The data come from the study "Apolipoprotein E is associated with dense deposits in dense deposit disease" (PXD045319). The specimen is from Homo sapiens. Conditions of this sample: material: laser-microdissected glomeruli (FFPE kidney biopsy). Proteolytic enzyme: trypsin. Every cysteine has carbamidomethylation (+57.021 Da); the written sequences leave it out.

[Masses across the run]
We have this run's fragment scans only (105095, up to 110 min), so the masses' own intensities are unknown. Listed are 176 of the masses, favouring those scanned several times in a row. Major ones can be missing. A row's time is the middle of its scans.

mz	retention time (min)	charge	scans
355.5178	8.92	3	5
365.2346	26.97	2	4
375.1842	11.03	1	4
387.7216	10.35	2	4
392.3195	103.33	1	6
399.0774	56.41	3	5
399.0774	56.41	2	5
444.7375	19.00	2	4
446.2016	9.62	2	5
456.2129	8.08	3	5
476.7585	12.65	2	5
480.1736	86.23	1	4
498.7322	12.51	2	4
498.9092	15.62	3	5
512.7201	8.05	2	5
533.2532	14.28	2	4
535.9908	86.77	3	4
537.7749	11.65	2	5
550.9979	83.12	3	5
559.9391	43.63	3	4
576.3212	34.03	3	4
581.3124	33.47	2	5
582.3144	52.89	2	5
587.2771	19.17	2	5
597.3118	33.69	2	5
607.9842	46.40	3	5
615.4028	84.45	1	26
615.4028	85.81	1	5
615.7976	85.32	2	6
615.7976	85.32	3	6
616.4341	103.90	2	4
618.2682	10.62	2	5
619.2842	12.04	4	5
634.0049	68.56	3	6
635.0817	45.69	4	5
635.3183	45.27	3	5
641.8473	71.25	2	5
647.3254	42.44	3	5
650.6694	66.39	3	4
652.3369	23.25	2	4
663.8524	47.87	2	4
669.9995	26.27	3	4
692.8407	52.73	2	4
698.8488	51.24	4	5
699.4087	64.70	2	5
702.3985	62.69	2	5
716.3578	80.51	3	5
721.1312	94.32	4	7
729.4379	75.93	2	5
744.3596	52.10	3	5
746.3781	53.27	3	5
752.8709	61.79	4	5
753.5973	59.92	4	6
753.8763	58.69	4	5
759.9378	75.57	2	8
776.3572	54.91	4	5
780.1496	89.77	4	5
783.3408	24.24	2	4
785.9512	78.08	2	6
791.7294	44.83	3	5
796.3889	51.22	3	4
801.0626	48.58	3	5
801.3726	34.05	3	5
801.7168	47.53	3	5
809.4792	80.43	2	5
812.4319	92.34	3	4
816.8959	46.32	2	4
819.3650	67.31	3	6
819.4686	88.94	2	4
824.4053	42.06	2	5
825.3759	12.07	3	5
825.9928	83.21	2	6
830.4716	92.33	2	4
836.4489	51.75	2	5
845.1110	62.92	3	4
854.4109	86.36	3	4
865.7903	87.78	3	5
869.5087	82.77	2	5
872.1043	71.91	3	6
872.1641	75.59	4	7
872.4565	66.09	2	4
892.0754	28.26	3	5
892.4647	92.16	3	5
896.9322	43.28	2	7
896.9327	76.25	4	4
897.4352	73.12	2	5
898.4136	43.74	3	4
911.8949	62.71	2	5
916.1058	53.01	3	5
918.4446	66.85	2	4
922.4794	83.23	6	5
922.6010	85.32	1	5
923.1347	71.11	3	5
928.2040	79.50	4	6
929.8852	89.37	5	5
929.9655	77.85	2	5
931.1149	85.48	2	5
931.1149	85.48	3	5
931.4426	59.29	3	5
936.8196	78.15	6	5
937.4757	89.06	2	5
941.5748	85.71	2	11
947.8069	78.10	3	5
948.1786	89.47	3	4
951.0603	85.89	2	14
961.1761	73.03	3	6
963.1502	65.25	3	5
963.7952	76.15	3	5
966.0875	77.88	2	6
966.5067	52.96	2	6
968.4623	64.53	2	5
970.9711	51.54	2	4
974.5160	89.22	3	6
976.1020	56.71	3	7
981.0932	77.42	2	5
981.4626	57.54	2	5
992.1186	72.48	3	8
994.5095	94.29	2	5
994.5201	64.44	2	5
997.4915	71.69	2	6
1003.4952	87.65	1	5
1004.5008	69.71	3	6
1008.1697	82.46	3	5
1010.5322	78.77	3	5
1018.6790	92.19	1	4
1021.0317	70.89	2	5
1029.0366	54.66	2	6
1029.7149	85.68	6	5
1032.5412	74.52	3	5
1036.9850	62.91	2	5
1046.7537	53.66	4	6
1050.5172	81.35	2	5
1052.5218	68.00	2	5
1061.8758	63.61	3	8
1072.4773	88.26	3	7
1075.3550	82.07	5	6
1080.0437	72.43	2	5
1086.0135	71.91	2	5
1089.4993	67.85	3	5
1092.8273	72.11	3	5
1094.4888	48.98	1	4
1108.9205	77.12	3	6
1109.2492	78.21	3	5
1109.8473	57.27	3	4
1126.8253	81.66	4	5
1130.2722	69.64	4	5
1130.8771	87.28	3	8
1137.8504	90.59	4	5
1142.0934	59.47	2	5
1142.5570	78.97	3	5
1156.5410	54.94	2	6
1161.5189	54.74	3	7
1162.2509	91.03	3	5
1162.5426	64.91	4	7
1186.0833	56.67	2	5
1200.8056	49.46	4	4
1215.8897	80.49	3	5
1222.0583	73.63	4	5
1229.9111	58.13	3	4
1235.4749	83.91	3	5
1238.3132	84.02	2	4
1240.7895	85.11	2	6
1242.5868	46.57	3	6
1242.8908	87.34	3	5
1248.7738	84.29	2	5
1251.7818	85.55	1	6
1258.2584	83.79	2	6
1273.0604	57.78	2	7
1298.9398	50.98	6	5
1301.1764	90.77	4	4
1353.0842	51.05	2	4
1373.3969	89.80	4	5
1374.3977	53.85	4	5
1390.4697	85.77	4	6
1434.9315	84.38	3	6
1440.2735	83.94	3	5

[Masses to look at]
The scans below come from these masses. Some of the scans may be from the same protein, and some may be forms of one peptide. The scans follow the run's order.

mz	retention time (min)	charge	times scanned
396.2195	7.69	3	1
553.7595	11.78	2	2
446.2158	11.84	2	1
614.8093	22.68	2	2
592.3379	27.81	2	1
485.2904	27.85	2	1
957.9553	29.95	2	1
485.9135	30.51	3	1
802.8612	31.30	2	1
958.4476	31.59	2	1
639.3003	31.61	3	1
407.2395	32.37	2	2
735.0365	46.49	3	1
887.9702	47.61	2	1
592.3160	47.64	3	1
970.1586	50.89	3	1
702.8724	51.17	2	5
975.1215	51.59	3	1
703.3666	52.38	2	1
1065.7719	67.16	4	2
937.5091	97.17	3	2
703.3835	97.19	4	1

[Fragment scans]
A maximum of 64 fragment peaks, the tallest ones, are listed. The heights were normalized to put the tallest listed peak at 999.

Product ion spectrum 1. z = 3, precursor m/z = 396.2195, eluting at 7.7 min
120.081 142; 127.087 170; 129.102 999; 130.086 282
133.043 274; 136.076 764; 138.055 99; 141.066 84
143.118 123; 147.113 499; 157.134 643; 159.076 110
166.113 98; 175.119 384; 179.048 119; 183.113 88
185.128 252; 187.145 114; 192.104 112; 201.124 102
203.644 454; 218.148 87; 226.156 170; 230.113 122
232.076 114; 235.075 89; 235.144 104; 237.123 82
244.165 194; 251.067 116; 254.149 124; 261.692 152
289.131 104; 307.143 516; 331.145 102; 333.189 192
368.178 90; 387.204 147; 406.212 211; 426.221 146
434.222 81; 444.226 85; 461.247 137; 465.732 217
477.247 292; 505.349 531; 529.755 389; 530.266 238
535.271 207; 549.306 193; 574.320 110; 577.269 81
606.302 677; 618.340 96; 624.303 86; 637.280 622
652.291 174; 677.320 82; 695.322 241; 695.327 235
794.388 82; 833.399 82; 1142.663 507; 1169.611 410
Marked peaks: y1 (147.113), y2 (307.143), y3 (406.212), y4 (477.247), y5 (637.280), y7 (833.399), y8^2 (465.732), b2^2 (129.102), b4^2 (226.156), y1-NH3 (130.086), y2-H2O (289.131), internal-VCA (331.145), Imm-C(cam) (133.043)
Likeliest peptide: KKPPVCAVCK
Probability: 99%
Also possible: none
Protein: Tensin-2 (TNS2, Q63HR2)

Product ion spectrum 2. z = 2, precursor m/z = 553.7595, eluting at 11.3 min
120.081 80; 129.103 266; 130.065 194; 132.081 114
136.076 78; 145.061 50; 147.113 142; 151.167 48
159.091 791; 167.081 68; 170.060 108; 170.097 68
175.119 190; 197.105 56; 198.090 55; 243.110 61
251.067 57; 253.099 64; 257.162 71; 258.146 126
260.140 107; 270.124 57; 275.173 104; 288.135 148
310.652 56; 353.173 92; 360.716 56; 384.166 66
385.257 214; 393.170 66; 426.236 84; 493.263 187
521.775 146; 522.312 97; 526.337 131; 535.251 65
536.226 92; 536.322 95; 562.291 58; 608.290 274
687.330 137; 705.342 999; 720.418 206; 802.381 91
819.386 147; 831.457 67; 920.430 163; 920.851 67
Marked peaks: y1 (147.113), y5 (493.263), y6 (608.290), y7 (705.342), y7^2 (353.173), y8 (819.386), y9 (920.430), b2 (288.135), y1-H2O (129.103), y7-H2O (687.330), b2-H2O (270.124), b3-H2O (384.166), a2 (260.140), Imm-W (159.091)
Likeliest peptide: WTNPDGTTSK
Probability: 99%
Also possible: none
Protein: Tensin-2 (TNS2, Q63HR2)

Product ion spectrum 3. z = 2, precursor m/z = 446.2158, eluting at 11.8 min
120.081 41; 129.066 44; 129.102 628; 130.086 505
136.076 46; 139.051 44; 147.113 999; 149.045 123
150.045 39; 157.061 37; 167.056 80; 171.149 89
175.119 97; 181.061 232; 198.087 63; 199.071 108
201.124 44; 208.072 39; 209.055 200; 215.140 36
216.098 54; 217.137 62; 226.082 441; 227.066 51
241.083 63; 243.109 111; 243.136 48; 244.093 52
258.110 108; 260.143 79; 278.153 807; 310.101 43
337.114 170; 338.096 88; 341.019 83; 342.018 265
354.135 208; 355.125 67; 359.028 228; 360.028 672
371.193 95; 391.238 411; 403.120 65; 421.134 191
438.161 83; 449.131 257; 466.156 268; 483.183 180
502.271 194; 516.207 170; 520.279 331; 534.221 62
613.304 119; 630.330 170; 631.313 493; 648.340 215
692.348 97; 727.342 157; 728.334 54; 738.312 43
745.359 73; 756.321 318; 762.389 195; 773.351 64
Marked peaks: y1 (147.113), y2 (278.153), y3 (391.238), y4 (520.279), y5 (648.340), y6 (762.389), b2 (244.093), y1-H2O (129.102), y1-NH3 (130.086), y2-H2O (260.143), y4-H2O (502.271), y5-H2O (630.330), y5-NH3 (631.313), y6-NH3 (745.359), b2-H2O (226.082), b2-NH3 (227.066), b3-NH3 (355.125), b4-H2O (483.183), a2 (216.098), internal-EL-CO (215.140), internal-NQ (243.109), internal-EL (243.136), internal-QE (258.110), internal-QEL (371.193)
Likeliest peptide: ENQELMK
Probability: 99%
Also possible: none
Protein: Nestin (NES, P48681)

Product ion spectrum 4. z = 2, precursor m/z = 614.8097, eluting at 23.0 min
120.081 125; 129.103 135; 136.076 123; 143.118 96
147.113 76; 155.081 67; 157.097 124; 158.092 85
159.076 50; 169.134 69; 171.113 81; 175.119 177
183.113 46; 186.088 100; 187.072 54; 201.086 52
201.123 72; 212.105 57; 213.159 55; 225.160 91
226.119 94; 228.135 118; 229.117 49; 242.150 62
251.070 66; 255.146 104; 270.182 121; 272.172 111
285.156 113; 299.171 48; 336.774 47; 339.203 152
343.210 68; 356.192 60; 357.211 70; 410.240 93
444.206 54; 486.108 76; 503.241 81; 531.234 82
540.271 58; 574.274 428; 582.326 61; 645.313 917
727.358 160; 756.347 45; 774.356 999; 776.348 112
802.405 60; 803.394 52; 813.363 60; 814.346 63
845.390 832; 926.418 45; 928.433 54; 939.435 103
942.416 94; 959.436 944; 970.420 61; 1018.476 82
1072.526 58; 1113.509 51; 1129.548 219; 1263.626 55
Marked peaks: y1 (175.119), y2 (272.172), y3 (343.210), y4 (503.241), y5 (574.274), y6 (645.313), y7 (774.356), y8 (845.390), y9 (959.436), y10 (1072.526), y11 (1129.548), b2 (157.097), b3 (270.182), y1-NH3 (158.092), y2-NH3 (255.146), y9-NH3 (942.416), b10-H2O (939.435), a2 (129.103), internal-GL-CO (143.118), internal-GL (171.113), internal-NA (186.088), internal-AQ(+0.98) (201.086), internal-LN (228.135), internal-GLN (285.156), internal-LNA (299.171), internal-GLNA (356.192)
Likeliest peptide: VGLNAQ(+0.98)AACAPR
Probability: 99%
Also possible: none
Protein: Nestin (NES, P48681)

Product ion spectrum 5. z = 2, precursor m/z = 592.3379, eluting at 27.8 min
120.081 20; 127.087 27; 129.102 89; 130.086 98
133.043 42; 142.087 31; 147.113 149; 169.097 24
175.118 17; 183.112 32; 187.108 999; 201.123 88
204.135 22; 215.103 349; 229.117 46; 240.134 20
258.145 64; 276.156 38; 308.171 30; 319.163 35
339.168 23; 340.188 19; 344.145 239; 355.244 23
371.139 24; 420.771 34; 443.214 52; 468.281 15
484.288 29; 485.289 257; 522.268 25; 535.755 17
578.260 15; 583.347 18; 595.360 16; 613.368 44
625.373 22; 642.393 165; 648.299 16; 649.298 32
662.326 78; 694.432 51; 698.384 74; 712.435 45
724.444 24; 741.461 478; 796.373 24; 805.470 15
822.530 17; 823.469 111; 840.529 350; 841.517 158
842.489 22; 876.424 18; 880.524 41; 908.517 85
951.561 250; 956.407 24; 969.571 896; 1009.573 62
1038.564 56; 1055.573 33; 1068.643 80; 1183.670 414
Marked peaks: y1 (147.113), y2 (276.156), y5 (642.393), y6 (741.461), y7 (840.529), y7^2 (420.771), y8 (969.571), y8^2 (485.289), y9 (1068.643), b2 (215.103), b3 (344.145), b4 (443.214), b6 (698.384), b8 (908.517), y1-H2O (129.102), y1-NH3 (130.086), y2-H2O (258.145), y4-H2O (468.281), y8-H2O (951.561), a2 (187.108), a8 (880.524), precursor (1183.670), internal-VE-CO (201.123), internal-VE (229.117), internal-PLE (340.188), internal-VVR (355.244), internal-EVVR (484.288)
Likeliest peptide: DVEVVRPLEK
Probability: 99%
Also possible: none
Protein: Nestin (NES, P48681)

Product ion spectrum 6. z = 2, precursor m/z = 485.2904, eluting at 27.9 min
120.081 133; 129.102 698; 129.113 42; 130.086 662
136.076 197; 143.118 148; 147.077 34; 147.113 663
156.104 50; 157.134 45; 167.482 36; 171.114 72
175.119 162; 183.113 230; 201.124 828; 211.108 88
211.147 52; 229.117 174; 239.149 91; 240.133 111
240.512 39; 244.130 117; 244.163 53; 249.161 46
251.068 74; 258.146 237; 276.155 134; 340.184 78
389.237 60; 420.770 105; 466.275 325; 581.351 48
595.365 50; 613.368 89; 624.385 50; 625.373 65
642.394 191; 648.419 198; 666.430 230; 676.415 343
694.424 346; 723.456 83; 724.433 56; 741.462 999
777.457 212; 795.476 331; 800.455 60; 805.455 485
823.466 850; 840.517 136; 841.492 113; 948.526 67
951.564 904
Compared with scan 5, this peptide measures about 214.10 Da lighter. The peaks in common include scan 5's y1, y2, y5, y6 and y7^2. Shifted by that mass: that scan's b4 to 229.117 (b2 here), b8 to 694.424 (b6 here).
Marked peaks: y1 (147.113), y2 (276.155), y3 (389.237), y5 (642.394), y6 (741.462), y7^2 (420.770), b2 (229.117), b6 (694.424), b7 (823.466), y1-H2O (129.102), y1-NH3 (130.086), y2-H2O (258.146), y5-H2O (624.385), y5-NH3 (625.373), y6-H2O (723.456), y6-NH3 (724.433), b2-H2O (211.108), b4-H2O (466.275), b6-H2O (676.415), b7-H2O (805.455), a2 (201.124), a6 (666.430), a7 (795.476), internal-PLE (340.184), Imm-R (129.113)
Likeliest peptide: EVVRPLEK
Probability: 99%
Also possible: none
Protein: Nestin (NES, P48681)

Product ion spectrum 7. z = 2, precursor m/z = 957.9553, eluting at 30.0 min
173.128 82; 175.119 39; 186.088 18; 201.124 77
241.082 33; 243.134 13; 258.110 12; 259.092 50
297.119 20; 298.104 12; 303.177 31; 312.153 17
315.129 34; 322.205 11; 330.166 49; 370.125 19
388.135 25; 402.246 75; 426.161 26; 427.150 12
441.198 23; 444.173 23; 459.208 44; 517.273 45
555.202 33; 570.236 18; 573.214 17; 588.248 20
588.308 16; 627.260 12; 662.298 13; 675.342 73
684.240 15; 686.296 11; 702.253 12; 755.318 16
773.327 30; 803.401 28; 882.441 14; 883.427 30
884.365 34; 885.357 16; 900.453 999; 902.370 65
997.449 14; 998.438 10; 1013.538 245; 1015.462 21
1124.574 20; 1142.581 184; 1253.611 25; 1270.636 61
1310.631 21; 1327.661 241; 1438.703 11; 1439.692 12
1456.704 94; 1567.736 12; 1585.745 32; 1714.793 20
Marked peaks: y1 (175.119), y2 (303.177), y3 (402.246), y4 (517.273), y5 (588.308), y6 (675.342), y7 (803.401), y8 (900.453), y9 (1013.538), y10 (1142.581), y11 (1270.636), y12 (1327.661), y13 (1456.704), y14 (1585.745), y15 (1714.793), b2 (201.124), b3 (330.166), b4 (459.208), b5 (588.248), b7 (773.327), b8 (902.370), b9 (1015.462), y8-H2O (882.441), y8-NH3 (883.427), y10-H2O (1124.574), y11-NH3 (1253.611), y12-NH3 (1310.631), y13-H2O (1438.703), y14-H2O (1567.736), b3-H2O (312.153), b4-H2O (441.198), b5-H2O (570.236), b6-H2O (627.260), b7-H2O (755.318), b8-H2O (884.365), b9-H2O (997.449), b9-NH3 (998.438), a2 (173.128), internal-GQ (186.088), internal-EE-H2O (241.082), internal-LE (243.134), internal-QE (258.110), internal-EE (259.092), internal-EGQ-H2O (297.119), internal-EGQ (315.129), internal-EEE-H2O (370.125), internal-EEE (388.135), internal-EEGQ (444.173)
Likeliest peptide: SLEEEGQELPQSADVQR
Probability: 99%
Also possible: none
Protein: Nestin (NES, P48681)

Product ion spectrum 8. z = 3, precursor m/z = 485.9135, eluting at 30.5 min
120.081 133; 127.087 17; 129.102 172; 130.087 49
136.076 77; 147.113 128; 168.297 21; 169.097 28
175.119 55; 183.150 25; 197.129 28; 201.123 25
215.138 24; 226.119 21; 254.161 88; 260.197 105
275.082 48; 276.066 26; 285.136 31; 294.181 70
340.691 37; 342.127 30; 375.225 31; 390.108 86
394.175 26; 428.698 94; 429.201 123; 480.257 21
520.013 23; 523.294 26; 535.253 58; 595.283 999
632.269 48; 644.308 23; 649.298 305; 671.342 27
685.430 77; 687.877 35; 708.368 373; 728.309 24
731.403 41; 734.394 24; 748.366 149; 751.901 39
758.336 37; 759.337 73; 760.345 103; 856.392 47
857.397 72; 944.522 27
Marked peaks: y1 (147.113), y2 (260.197), y3 (375.225), y4 (535.253), y5 (649.298), y6 (748.366), b2 (254.161), b4 (480.257), b5 (595.283), b6 (708.368), y1-H2O (129.102), y1-NH3 (130.087), y5-NH3 (632.269), internal-NC (275.082), internal-CD (276.066), internal-PED (342.127), internal-NCD (390.108)
Likeliest peptide: PRPEDIVNCDLK
Probability: 99%
Also possible: none
Protein: Alpha-parvin (PARVA, Q9NVD7)

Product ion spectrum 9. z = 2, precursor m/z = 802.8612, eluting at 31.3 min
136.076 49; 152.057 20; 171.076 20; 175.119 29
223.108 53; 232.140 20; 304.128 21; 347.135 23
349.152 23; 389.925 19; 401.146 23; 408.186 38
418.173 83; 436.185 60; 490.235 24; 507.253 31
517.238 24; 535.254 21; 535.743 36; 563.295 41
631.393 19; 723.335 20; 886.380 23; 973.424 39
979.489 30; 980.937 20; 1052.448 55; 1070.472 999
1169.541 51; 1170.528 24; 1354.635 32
Marked peaks: y1 (175.119), y2 (232.140), y5 (563.295), y6 (723.335), y7 (886.380), y8 (973.424), y9 (1070.472), y9^2 (535.743), y10 (1169.541), y13 (1354.635), b5 (436.185), b6 (535.254), y9-H2O (1052.448), b4-H2O (347.135), b5-H2O (418.173), b6-H2O (517.238), a2 (223.108), a5 (408.186), internal-YGGA (349.152), Imm-Y (136.076)
Likeliest peptide: SYGGAVPSYCPAYGR
Probability: 99%
Also possible: none
Protein: Tensin-2 (TNS2, Q63HR2)

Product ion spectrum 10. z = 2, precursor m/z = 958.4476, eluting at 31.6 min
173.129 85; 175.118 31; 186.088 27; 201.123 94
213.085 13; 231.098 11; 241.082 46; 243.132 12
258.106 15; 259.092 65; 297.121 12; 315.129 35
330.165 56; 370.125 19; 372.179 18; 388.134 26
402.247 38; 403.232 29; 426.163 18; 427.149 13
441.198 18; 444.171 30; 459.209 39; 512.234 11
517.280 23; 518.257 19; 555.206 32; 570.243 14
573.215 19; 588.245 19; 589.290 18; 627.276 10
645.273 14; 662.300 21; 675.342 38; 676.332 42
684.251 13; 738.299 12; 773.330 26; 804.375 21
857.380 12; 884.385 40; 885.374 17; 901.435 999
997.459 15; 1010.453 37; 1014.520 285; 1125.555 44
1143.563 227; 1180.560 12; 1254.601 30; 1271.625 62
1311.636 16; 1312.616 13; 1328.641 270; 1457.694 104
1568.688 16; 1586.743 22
Relative to scan 7, this peptide measures about 0.98 Da heavier. The peaks in common include scan 7's b2, b3, b4, b5, b7 and y1. Shifted by that mass: that scan's y3 to 403.232, y4 to 518.257, y5 to 589.290, y6 to 676.332, y7 to 804.375.
Marked peaks: y1 (175.118), y3 (403.232), y4 (518.257), y5 (589.290), y6 (676.332), y7 (804.375), y8 (901.435), y9 (1014.520), y10 (1143.563), y11 (1271.625), y12 (1328.641), y13 (1457.694), y14 (1586.743), b2 (201.123), b3 (330.165), b4 (459.209), b5 (588.245), b6 (645.273), b7 (773.330), y10-H2O (1125.555), y11-NH3 (1254.601), y12-NH3 (1311.636), b4-H2O (441.198), b5-H2O (570.243), b9-H2O (997.459), a2 (173.129), internal-GQ (186.088), internal-EE-CO (231.098), internal-EE-H2O (241.082), internal-LE (243.132), internal-QE (258.106), internal-EE (259.092), internal-EGQ-H2O (297.121), internal-EGQ (315.129), internal-EEE-H2O (370.125), internal-LEE (372.179), internal-EEE (388.134), internal-EEGQ (444.171)
Likeliest peptide: SLEEEGQELPQSADVQ(+0.98)R
Probability: 90%
Also possible: SLEEEGQELPQ(+0.98)SADVQR 5%
The peaks do not settle the modification site.
Protein: Nestin (NES, P48681)

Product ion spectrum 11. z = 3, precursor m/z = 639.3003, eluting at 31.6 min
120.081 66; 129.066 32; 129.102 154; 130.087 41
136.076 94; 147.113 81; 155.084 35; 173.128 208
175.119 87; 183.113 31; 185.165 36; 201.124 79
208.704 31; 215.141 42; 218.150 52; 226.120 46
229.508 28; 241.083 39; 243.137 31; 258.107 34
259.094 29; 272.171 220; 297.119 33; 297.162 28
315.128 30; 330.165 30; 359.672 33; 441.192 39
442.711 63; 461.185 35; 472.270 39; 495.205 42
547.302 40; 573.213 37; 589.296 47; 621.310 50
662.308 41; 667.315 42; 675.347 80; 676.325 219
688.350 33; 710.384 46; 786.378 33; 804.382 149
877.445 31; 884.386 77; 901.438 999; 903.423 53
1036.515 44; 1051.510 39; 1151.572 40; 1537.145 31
Same neutral mass as scan 10, in a different charge state and at about the same time. The peaks in common include that scan's b2, b3, y1, y5, y6, y7 and y8.
Marked peaks: y1 (175.119), y5 (589.296), y6 (676.325), y7 (804.382), y8 (901.438), b2 (201.124), b3 (330.165), y7-H2O (786.378), y8-NH3^2 (442.711), b2-H2O (183.113), b4-H2O (441.192), a2 (173.128), internal-PQ (226.120), internal-EE-H2O (241.083), internal-QE (258.107), internal-EE (259.094), internal-EGQ-H2O (297.119), internal-EGQ (315.128)
Likeliest peptide: SLEEEGQELPQSADVQ(+0.98)R
Probability: 85%
Also possible: none
Protein: Nestin (NES, P48681)

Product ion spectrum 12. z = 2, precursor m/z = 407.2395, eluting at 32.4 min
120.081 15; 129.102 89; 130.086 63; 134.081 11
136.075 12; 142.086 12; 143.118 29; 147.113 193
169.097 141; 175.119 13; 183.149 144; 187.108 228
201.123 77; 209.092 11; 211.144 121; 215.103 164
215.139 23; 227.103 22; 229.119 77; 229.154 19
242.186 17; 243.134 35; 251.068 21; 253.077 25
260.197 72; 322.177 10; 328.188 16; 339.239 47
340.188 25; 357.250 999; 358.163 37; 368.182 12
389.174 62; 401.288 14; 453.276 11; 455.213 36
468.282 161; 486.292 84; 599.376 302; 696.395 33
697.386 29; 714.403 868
Marked peaks: y1 (147.113), y2 (260.197), y3 (357.250), y4 (486.292), y5 (599.376), y6 (714.403), b2 (215.103), b3 (328.188), y1-H2O (129.102), y1-NH3 (130.086), y2-H2O (242.186), y3-H2O (339.239), y4-H2O (468.282), y6-H2O (696.395), a2 (187.108), internal-PL-CO (183.149), internal-DL-CO (201.123), internal-EP-H2O (209.092), internal-PL (211.144), internal-LE-CO (215.139), internal-EP (227.103), internal-DL (229.119), internal-LE (243.134), internal-LEP-H2O (322.177), internal-LEP (340.188), internal-DLE (358.163), internal-DLEP (455.213)
Likeliest peptide: VDLEPLK
Probability: 99%
Also possible: none
Protein: Nestin (NES, P48681)

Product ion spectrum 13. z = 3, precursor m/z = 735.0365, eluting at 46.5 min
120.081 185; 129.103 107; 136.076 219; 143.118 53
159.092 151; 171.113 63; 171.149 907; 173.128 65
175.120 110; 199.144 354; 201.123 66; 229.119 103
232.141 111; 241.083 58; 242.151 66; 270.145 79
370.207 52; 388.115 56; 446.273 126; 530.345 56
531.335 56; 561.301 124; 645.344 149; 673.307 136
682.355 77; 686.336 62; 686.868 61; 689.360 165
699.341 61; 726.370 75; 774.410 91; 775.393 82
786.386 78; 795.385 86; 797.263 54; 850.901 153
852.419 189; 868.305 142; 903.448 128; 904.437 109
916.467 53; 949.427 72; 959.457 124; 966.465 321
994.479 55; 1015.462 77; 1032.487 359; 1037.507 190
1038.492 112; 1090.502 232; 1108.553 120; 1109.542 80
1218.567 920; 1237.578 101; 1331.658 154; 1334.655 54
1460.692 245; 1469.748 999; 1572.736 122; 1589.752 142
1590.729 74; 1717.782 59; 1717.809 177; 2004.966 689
Marked peaks: y4 (530.345), y6 (774.410), y7 (903.448), y8 (1032.487), y9 (1218.567), y10 (1331.658), y11 (1460.692), y12 (1589.752), y12^2 (795.385), y13 (1717.809), y15^2 (959.457), y16 (2004.966), b2 (199.144), y1-H2O (129.103), y8-NH3 (1015.462), y12-NH3 (1572.736), y12-H2O^2 (786.386), y13-NH3^2 (850.901), y16-NH3^2 (994.479), b7-NH3 (726.370), a2 (171.149), internal-SL-CO (173.128), internal-SL (201.123), internal-DL (229.119), internal-LQ (242.151), Imm-W (159.092)
Likeliest peptide: VVSSLQQ(+0.98)EIWEEEDLNRK
Probability: 95%
Also possible: none
Protein: Nestin (NES, P48681)

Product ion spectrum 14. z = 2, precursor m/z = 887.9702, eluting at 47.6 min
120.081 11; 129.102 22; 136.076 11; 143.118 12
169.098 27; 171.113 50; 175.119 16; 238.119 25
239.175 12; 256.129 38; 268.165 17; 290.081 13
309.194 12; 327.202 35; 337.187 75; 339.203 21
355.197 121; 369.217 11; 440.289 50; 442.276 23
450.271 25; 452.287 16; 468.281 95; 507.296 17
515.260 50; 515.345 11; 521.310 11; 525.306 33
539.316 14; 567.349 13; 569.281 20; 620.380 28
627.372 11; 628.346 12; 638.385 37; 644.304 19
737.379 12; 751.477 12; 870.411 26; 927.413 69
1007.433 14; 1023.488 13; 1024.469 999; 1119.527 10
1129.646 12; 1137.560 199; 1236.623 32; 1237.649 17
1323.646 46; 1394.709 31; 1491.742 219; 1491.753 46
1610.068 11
Marked peaks: y1 (175.119), y5 (515.260), y6 (644.304), y8 (870.411), y9 (927.413), y10 (1024.469), y11 (1137.560), y11^2 (569.281), y12 (1236.623), y13 (1323.646), y14 (1394.709), y15 (1491.742), b2 (171.113), b5 (452.287), b6 (539.316), b7 (638.385), b8 (751.477), y10-NH3 (1007.433), y11-H2O (1119.527), y15-H2O^2 (737.379), b6-H2O (521.310), b7-H2O (620.380), a2 (143.118), internal-PA (169.098), internal-PAS-H2O (238.119), internal-PAS (256.129), internal-LPG (268.165), internal-PASV (355.197), internal-PASVL (468.281)
Likeliest peptide: VAIPASVLPGPEEPGGQ(+0.98)R
Probability: 95%
Also possible: none
Protein: Nestin (NES, P48681)

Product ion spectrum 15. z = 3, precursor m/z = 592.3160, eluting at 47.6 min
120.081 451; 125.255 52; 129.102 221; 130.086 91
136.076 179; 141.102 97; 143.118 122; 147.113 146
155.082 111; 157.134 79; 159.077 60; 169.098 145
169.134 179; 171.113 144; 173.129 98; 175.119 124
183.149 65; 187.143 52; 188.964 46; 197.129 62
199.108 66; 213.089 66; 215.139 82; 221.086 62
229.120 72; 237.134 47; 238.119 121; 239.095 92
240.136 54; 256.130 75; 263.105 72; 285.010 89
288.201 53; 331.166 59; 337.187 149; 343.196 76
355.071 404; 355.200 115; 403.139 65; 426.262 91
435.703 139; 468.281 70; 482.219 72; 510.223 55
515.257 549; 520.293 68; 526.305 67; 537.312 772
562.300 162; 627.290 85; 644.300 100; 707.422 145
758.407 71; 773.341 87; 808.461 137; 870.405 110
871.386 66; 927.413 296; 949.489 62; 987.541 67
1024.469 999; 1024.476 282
Same neutral mass as scan 14, at another charge and at about the same time. The peaks in common include that scan's b2, y1, y5, y6, y8, y9 and y10.
Marked peaks: y1 (175.119), y5 (515.257), y6 (644.300), y7 (773.341), y8 (870.405), y8^2 (435.703), y9 (927.413), y10 (1024.469), b2 (171.113), a2 (143.118), internal-PAS-H2O (238.119), internal-PAS (256.130), internal-PASV (355.200), internal-PASVL (468.281), internal-PGPEE (510.223)
Likeliest peptide: VAIPASVLPGPEEPGGQ(+0.98)R
Probability: 85%
Also possible: none
Protein: Nestin (NES, P48681)

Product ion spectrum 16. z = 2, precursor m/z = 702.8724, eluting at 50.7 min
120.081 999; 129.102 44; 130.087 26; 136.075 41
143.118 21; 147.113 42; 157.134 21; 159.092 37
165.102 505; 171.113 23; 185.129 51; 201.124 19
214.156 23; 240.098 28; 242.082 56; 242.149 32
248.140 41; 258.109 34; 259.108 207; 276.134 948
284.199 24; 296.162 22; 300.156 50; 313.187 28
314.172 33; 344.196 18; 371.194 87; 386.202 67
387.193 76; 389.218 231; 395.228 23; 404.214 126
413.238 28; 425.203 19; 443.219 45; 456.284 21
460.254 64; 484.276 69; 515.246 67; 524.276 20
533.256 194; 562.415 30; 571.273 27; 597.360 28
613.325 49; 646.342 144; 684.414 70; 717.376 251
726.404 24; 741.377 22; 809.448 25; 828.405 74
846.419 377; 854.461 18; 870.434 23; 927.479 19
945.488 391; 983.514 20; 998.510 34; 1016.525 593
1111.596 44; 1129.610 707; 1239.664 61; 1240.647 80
Marked peaks: y1 (147.113), y3 (404.214), y4 (533.256), y5 (646.342), y6 (717.376), y7 (846.419), y8 (945.488), y9 (1016.525), b2 (276.134), b3 (389.218), b4 (460.254), y1-H2O (129.102), y1-NH3 (130.087), y3-H2O (386.202), y4-H2O (515.246), y7-H2O (828.405), y8-H2O (927.479), y9-H2O (998.510), y11-H2O (1239.664), y11-NH3 (1240.647), b2-NH3 (259.108), b9-H2O (983.514), a2 (248.140), internal-AV-CO (143.118), internal-LA-CO (157.134), internal-AV (171.113), internal-LA (185.129), internal-QL-CO (214.156), internal-EQ-H2O (240.098), internal-QL (242.149), internal-EQ (258.109), internal-LAV (284.199), internal-EAL-H2O (296.162), internal-AVE (300.156), internal-QLA (313.187), internal-EAL (314.172), internal-LEQ (371.194), internal-LAVE (413.238), Imm-F (120.081)
Likeliest peptide: FQLAVEALEQEK
Probability: 99%
Also possible: none
Protein: Nestin (NES, P48681)

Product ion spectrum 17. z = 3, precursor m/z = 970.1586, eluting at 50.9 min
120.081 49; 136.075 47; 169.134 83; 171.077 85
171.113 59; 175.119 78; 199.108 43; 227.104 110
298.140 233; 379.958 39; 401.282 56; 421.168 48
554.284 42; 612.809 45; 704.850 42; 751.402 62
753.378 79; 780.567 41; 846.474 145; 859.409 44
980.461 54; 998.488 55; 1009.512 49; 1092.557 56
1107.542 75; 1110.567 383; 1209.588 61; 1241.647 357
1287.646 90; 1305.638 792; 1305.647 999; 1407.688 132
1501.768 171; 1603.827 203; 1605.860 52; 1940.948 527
Marked peaks: y1 (175.119), y3 (401.282), y8 (846.474), y10 (1107.542), y10^2 (554.284), y12 (1305.647), y14 (1501.768), y14^2 (751.402), b9 (1009.512), b10 (1110.567), b13 (1407.688), b15 (1603.827), y12-CH4SO (1241.647), y12-H2O (1287.646), b10-H2O (1092.557), internal-TP-CO (171.113), internal-TP (199.108), internal-PE (227.104), internal-PEA (298.140)
Likeliest peptide: IPSKDPLEETPEAPVPTNM(+15.99)STAADLLR
Probability: 90%
Also possible: none
Protein: Tensin-2 (TNS2, Q63HR2)

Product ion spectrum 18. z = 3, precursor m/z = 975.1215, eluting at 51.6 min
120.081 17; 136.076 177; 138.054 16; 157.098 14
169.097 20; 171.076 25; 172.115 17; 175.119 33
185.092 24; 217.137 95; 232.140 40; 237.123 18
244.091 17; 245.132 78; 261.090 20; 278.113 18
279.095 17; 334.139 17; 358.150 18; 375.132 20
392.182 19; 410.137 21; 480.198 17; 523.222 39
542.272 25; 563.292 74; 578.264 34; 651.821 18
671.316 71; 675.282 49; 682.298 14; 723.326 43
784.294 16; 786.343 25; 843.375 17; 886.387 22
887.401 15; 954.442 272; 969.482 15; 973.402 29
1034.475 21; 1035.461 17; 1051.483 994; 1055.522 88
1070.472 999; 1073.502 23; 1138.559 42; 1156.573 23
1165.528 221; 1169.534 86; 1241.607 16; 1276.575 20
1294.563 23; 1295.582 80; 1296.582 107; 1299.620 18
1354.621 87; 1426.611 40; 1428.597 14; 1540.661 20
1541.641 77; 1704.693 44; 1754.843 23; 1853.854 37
Against scan 9, this peptide measures about 1318.63 Da heavier. Shared peaks include that scan's y2, y5, y6, y7, y8, y9, y10 and y13. Moved by the same mass: scan 9's b5 to 1754.843 (b17 here), b6 to 1853.854 (b18 here).
Marked peaks: y1 (175.119), y2 (232.140), y5 (563.292), y6 (723.326), y7 (886.387), y8 (973.402), y9 (1070.472), y10 (1169.534), y13 (1354.621), b3 (358.150), b6 (675.282), b8 (843.375), b10 (1055.522), b11 (1156.573), b17 (1754.843), b18 (1853.854), b11-H2O (1138.559), internal-PS-CO (157.098), internal-PA (169.097), internal-PS (185.092), internal-YGG (278.113), Imm-Y (136.076)
Likeliest peptide: YGHPGYPALVTYSYGGAVPSYCPAYGR
Probability: 99%
Also possible: none
Protein: Tensin-2 (TNS2, Q63HR2)
Probable second peptide in the scan: MLYDMENPPADEYFGR, 2+, precursor 974.42. Ions: b2 (245.132), b4 (523.222), y4 (542.272), y5 (671.316), y6 (786.343), y9 (1051.483), y10 (1165.528), y11 (1294.563)

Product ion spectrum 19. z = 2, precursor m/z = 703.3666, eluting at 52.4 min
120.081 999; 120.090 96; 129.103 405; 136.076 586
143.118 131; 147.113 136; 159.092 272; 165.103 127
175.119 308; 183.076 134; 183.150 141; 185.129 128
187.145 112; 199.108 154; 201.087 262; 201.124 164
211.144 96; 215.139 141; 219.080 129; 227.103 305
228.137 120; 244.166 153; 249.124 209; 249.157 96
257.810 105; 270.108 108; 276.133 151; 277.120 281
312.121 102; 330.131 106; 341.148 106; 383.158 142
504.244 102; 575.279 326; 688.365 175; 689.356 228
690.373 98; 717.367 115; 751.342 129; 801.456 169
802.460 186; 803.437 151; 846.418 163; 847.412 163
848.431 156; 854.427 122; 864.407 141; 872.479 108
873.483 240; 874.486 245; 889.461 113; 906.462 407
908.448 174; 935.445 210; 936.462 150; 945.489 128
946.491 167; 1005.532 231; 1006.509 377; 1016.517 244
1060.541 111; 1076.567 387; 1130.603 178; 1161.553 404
Relative to scan 16, the neutral mass is about 0.99 Da heavier. The peaks in common include that scan's y1, y6, y7, y8 and y9. Shifted by that mass: scan 16's b2 to 277.120.
Marked peaks: y1 (147.113), y6 (717.367), y7 (846.418), y8 (945.489), y9 (1016.517), b2 (277.120), b6 (689.356), b8 (873.483), y1-H2O (129.103), a2 (249.124), Imm-F (120.081), b8+i (874.486)
Likeliest peptide: FQ(+0.98)LAVEALEQEK
Probability: 60%
Also possible: none
Protein: Nestin (NES, P48681), if the peptide is right

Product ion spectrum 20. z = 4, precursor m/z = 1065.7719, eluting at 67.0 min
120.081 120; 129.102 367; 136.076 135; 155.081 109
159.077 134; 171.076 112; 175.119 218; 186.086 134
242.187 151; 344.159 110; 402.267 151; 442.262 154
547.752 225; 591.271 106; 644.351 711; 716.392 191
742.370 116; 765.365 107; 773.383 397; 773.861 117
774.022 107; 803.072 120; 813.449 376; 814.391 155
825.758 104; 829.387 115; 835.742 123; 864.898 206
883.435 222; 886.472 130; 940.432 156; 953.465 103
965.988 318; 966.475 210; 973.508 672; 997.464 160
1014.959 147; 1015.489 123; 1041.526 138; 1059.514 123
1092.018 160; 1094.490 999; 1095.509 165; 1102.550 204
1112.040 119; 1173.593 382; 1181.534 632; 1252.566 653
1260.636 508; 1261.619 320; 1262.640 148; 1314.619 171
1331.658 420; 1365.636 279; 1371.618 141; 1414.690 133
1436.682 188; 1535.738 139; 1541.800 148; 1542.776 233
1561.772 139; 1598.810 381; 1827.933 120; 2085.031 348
Marked peaks: y1 (175.119), y5 (644.351), y6 (773.383), y7 (886.472), y8 (973.508), y9 (1102.550), y10 (1173.593), y11 (1260.636), y12 (1331.658), y14 (1541.800), y15 (1598.810), y18 (1827.933), b2 (242.187), b6 (814.391), b17^2 (1014.959), b19^2 (1092.018), b20^3 (774.022), y12-NH3 (1314.619), y21-NH3^2 (1059.514), b6-H3PO4 (716.392), b7-H3PO4 (813.449), b10-H2O (1252.566), b17-H3PO4^2 (965.988), b19-H3PO4 (2085.031), b29-NH3^2 (1535.738), internal-PG (155.081), internal-AS (159.077), Imm-Y (136.076)
Likeliest peptide: KLS(+79.97)YEIPTEEGGDRYPLPGHLASAGPLASAESLEPVSWR
Probability: 85%
Also possible: none
Protein: Tensin-2 (TNS2, Q63HR2)

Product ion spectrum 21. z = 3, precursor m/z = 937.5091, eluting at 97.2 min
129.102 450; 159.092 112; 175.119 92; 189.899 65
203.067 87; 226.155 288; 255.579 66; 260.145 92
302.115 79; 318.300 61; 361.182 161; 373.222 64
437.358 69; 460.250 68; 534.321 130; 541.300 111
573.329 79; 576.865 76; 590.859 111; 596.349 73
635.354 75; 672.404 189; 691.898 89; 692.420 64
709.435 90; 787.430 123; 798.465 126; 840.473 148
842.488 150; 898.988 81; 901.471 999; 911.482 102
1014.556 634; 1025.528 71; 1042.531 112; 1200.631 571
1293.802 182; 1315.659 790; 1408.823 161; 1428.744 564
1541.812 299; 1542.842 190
Marked peaks: y1 (175.119), y3 (361.182), y4 (460.250), y5 (573.329), y6 (672.404), y7 (787.430), y8 (901.471), y9 (1014.556), y10 (1200.631), y11 (1315.659), y12 (1428.744), y13 (1541.812), b2 (203.067), b5 (541.300), b8 (911.482), b9 (1042.531), b11^2 (635.354), b12^2 (691.898), b15^2 (898.988), internal-PK (226.155), internal-MK (260.145), internal-DW (302.115), Imm-W (159.092)
Likeliest peptide: SDPKLQELMKVLIDWINDVLVGER
Probability: 99%
Also possible: none
Protein: Alpha-parvin (PARVA, Q9NVD7)

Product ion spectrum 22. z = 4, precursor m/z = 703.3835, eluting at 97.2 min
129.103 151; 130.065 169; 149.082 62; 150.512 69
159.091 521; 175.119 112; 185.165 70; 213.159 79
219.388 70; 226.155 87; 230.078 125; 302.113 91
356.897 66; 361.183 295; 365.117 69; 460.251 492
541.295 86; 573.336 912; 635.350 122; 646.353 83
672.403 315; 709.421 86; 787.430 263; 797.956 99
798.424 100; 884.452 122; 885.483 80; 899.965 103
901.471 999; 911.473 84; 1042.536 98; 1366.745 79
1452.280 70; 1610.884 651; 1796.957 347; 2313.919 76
The same neutral mass as scan 21, at another charge and at about the same time. Shared peaks include that scan's b11^2, y1, y3, y4, y5, y6, y7 and y8.
Marked peaks: y1 (175.119), y3 (361.183), y4 (460.251), y5 (573.336), y6 (672.403), y7 (787.430), y8 (901.471), b5 (541.295), b8 (911.473), b9 (1042.536), b11^2 (635.350), b14 (1610.884), b15 (1796.957), y8-NH3 (884.452), internal-VL-CO (185.165), internal-VL (213.159), internal-PK (226.155), internal-ND (230.078), internal-DW (302.113), internal-PKLQEL (709.421), Imm-W (159.091)
Likeliest peptide: SDPKLQELMKVLIDWINDVLVGER
Probability: 99%
Also possible: none
Protein: Alpha-parvin (PARVA, Q9NVD7)

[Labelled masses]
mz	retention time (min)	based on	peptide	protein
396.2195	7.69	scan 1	KKPPVCAVCK	TNS2
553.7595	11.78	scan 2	WTNPDGTTSK	TNS2
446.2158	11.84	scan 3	ENQELMK	NES
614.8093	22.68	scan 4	VGLNAQ(+0.98)AACAPR	NES
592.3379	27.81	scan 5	DVEVVRPLEK	NES
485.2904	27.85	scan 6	EVVRPLEK	NES
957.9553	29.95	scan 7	SLEEEGQELPQSADVQR	NES
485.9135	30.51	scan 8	PRPEDIVNCDLK	PARVA
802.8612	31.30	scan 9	SYGGAVPSYCPAYGR	TNS2
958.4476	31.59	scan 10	SLEEEGQELPQSADVQ(+0.98)R (site uncertain)	NES
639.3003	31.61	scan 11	SLEEEGQELPQSADVQ(+0.98)R	NES
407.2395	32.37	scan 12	VDLEPLK	NES
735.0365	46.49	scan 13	VVSSLQQ(+0.98)EIWEEEDLNRK	NES
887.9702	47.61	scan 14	VAIPASVLPGPEEPGGQ(+0.98)R	NES
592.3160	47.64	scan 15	VAIPASVLPGPEEPGGQ(+0.98)R	NES
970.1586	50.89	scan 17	IPSKDPLEETPEAPVPTNM(+15.99)STAADLLR	TNS2
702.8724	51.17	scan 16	FQLAVEALEQEK	NES
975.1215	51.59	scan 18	YGHPGYPALVTYSYGGAVPSYCPAYGR	TNS2
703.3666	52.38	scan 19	FQ(+0.98)LAVEALEQEK (uncertain)	NES, if the peptide is right
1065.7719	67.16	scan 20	KLS(+79.97)YEIPTEEGGDRYPLPGHLASAGPLASAESLEPVSWR	TNS2
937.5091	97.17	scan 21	SDPKLQELMKVLIDWINDVLVGER	PARVA
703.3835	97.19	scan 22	SDPKLQELMKVLIDWINDVLVGER	PARVA

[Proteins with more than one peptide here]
- Scans 1, 2, 9, 17, 18 and 20: 6 peptides of Tensin-2 (TNS2, Q63HR2). These scans cover residues 41-50, 778-804, 843-881, 1245-1271 and 1355-1364 of its 1409 residues.
- Scans 3, 4, 5, 6, 7, 10, 11, 12, 13, 14, 15 and 16: 9 peptides of Nestin (NES, P48681). These scans cover residues 149-160, 260-271, 434-451, 515-532, 599-608, 631-637, 783-789 and 934-950 of its 1621 residues. Scan 19 may belong here too.
- Scans 8, 21 and 22: 2 peptides of Alpha-parvin (PARVA, Q9NVD7). These scans cover residues 90-113 and 344-355 of its 372 residues.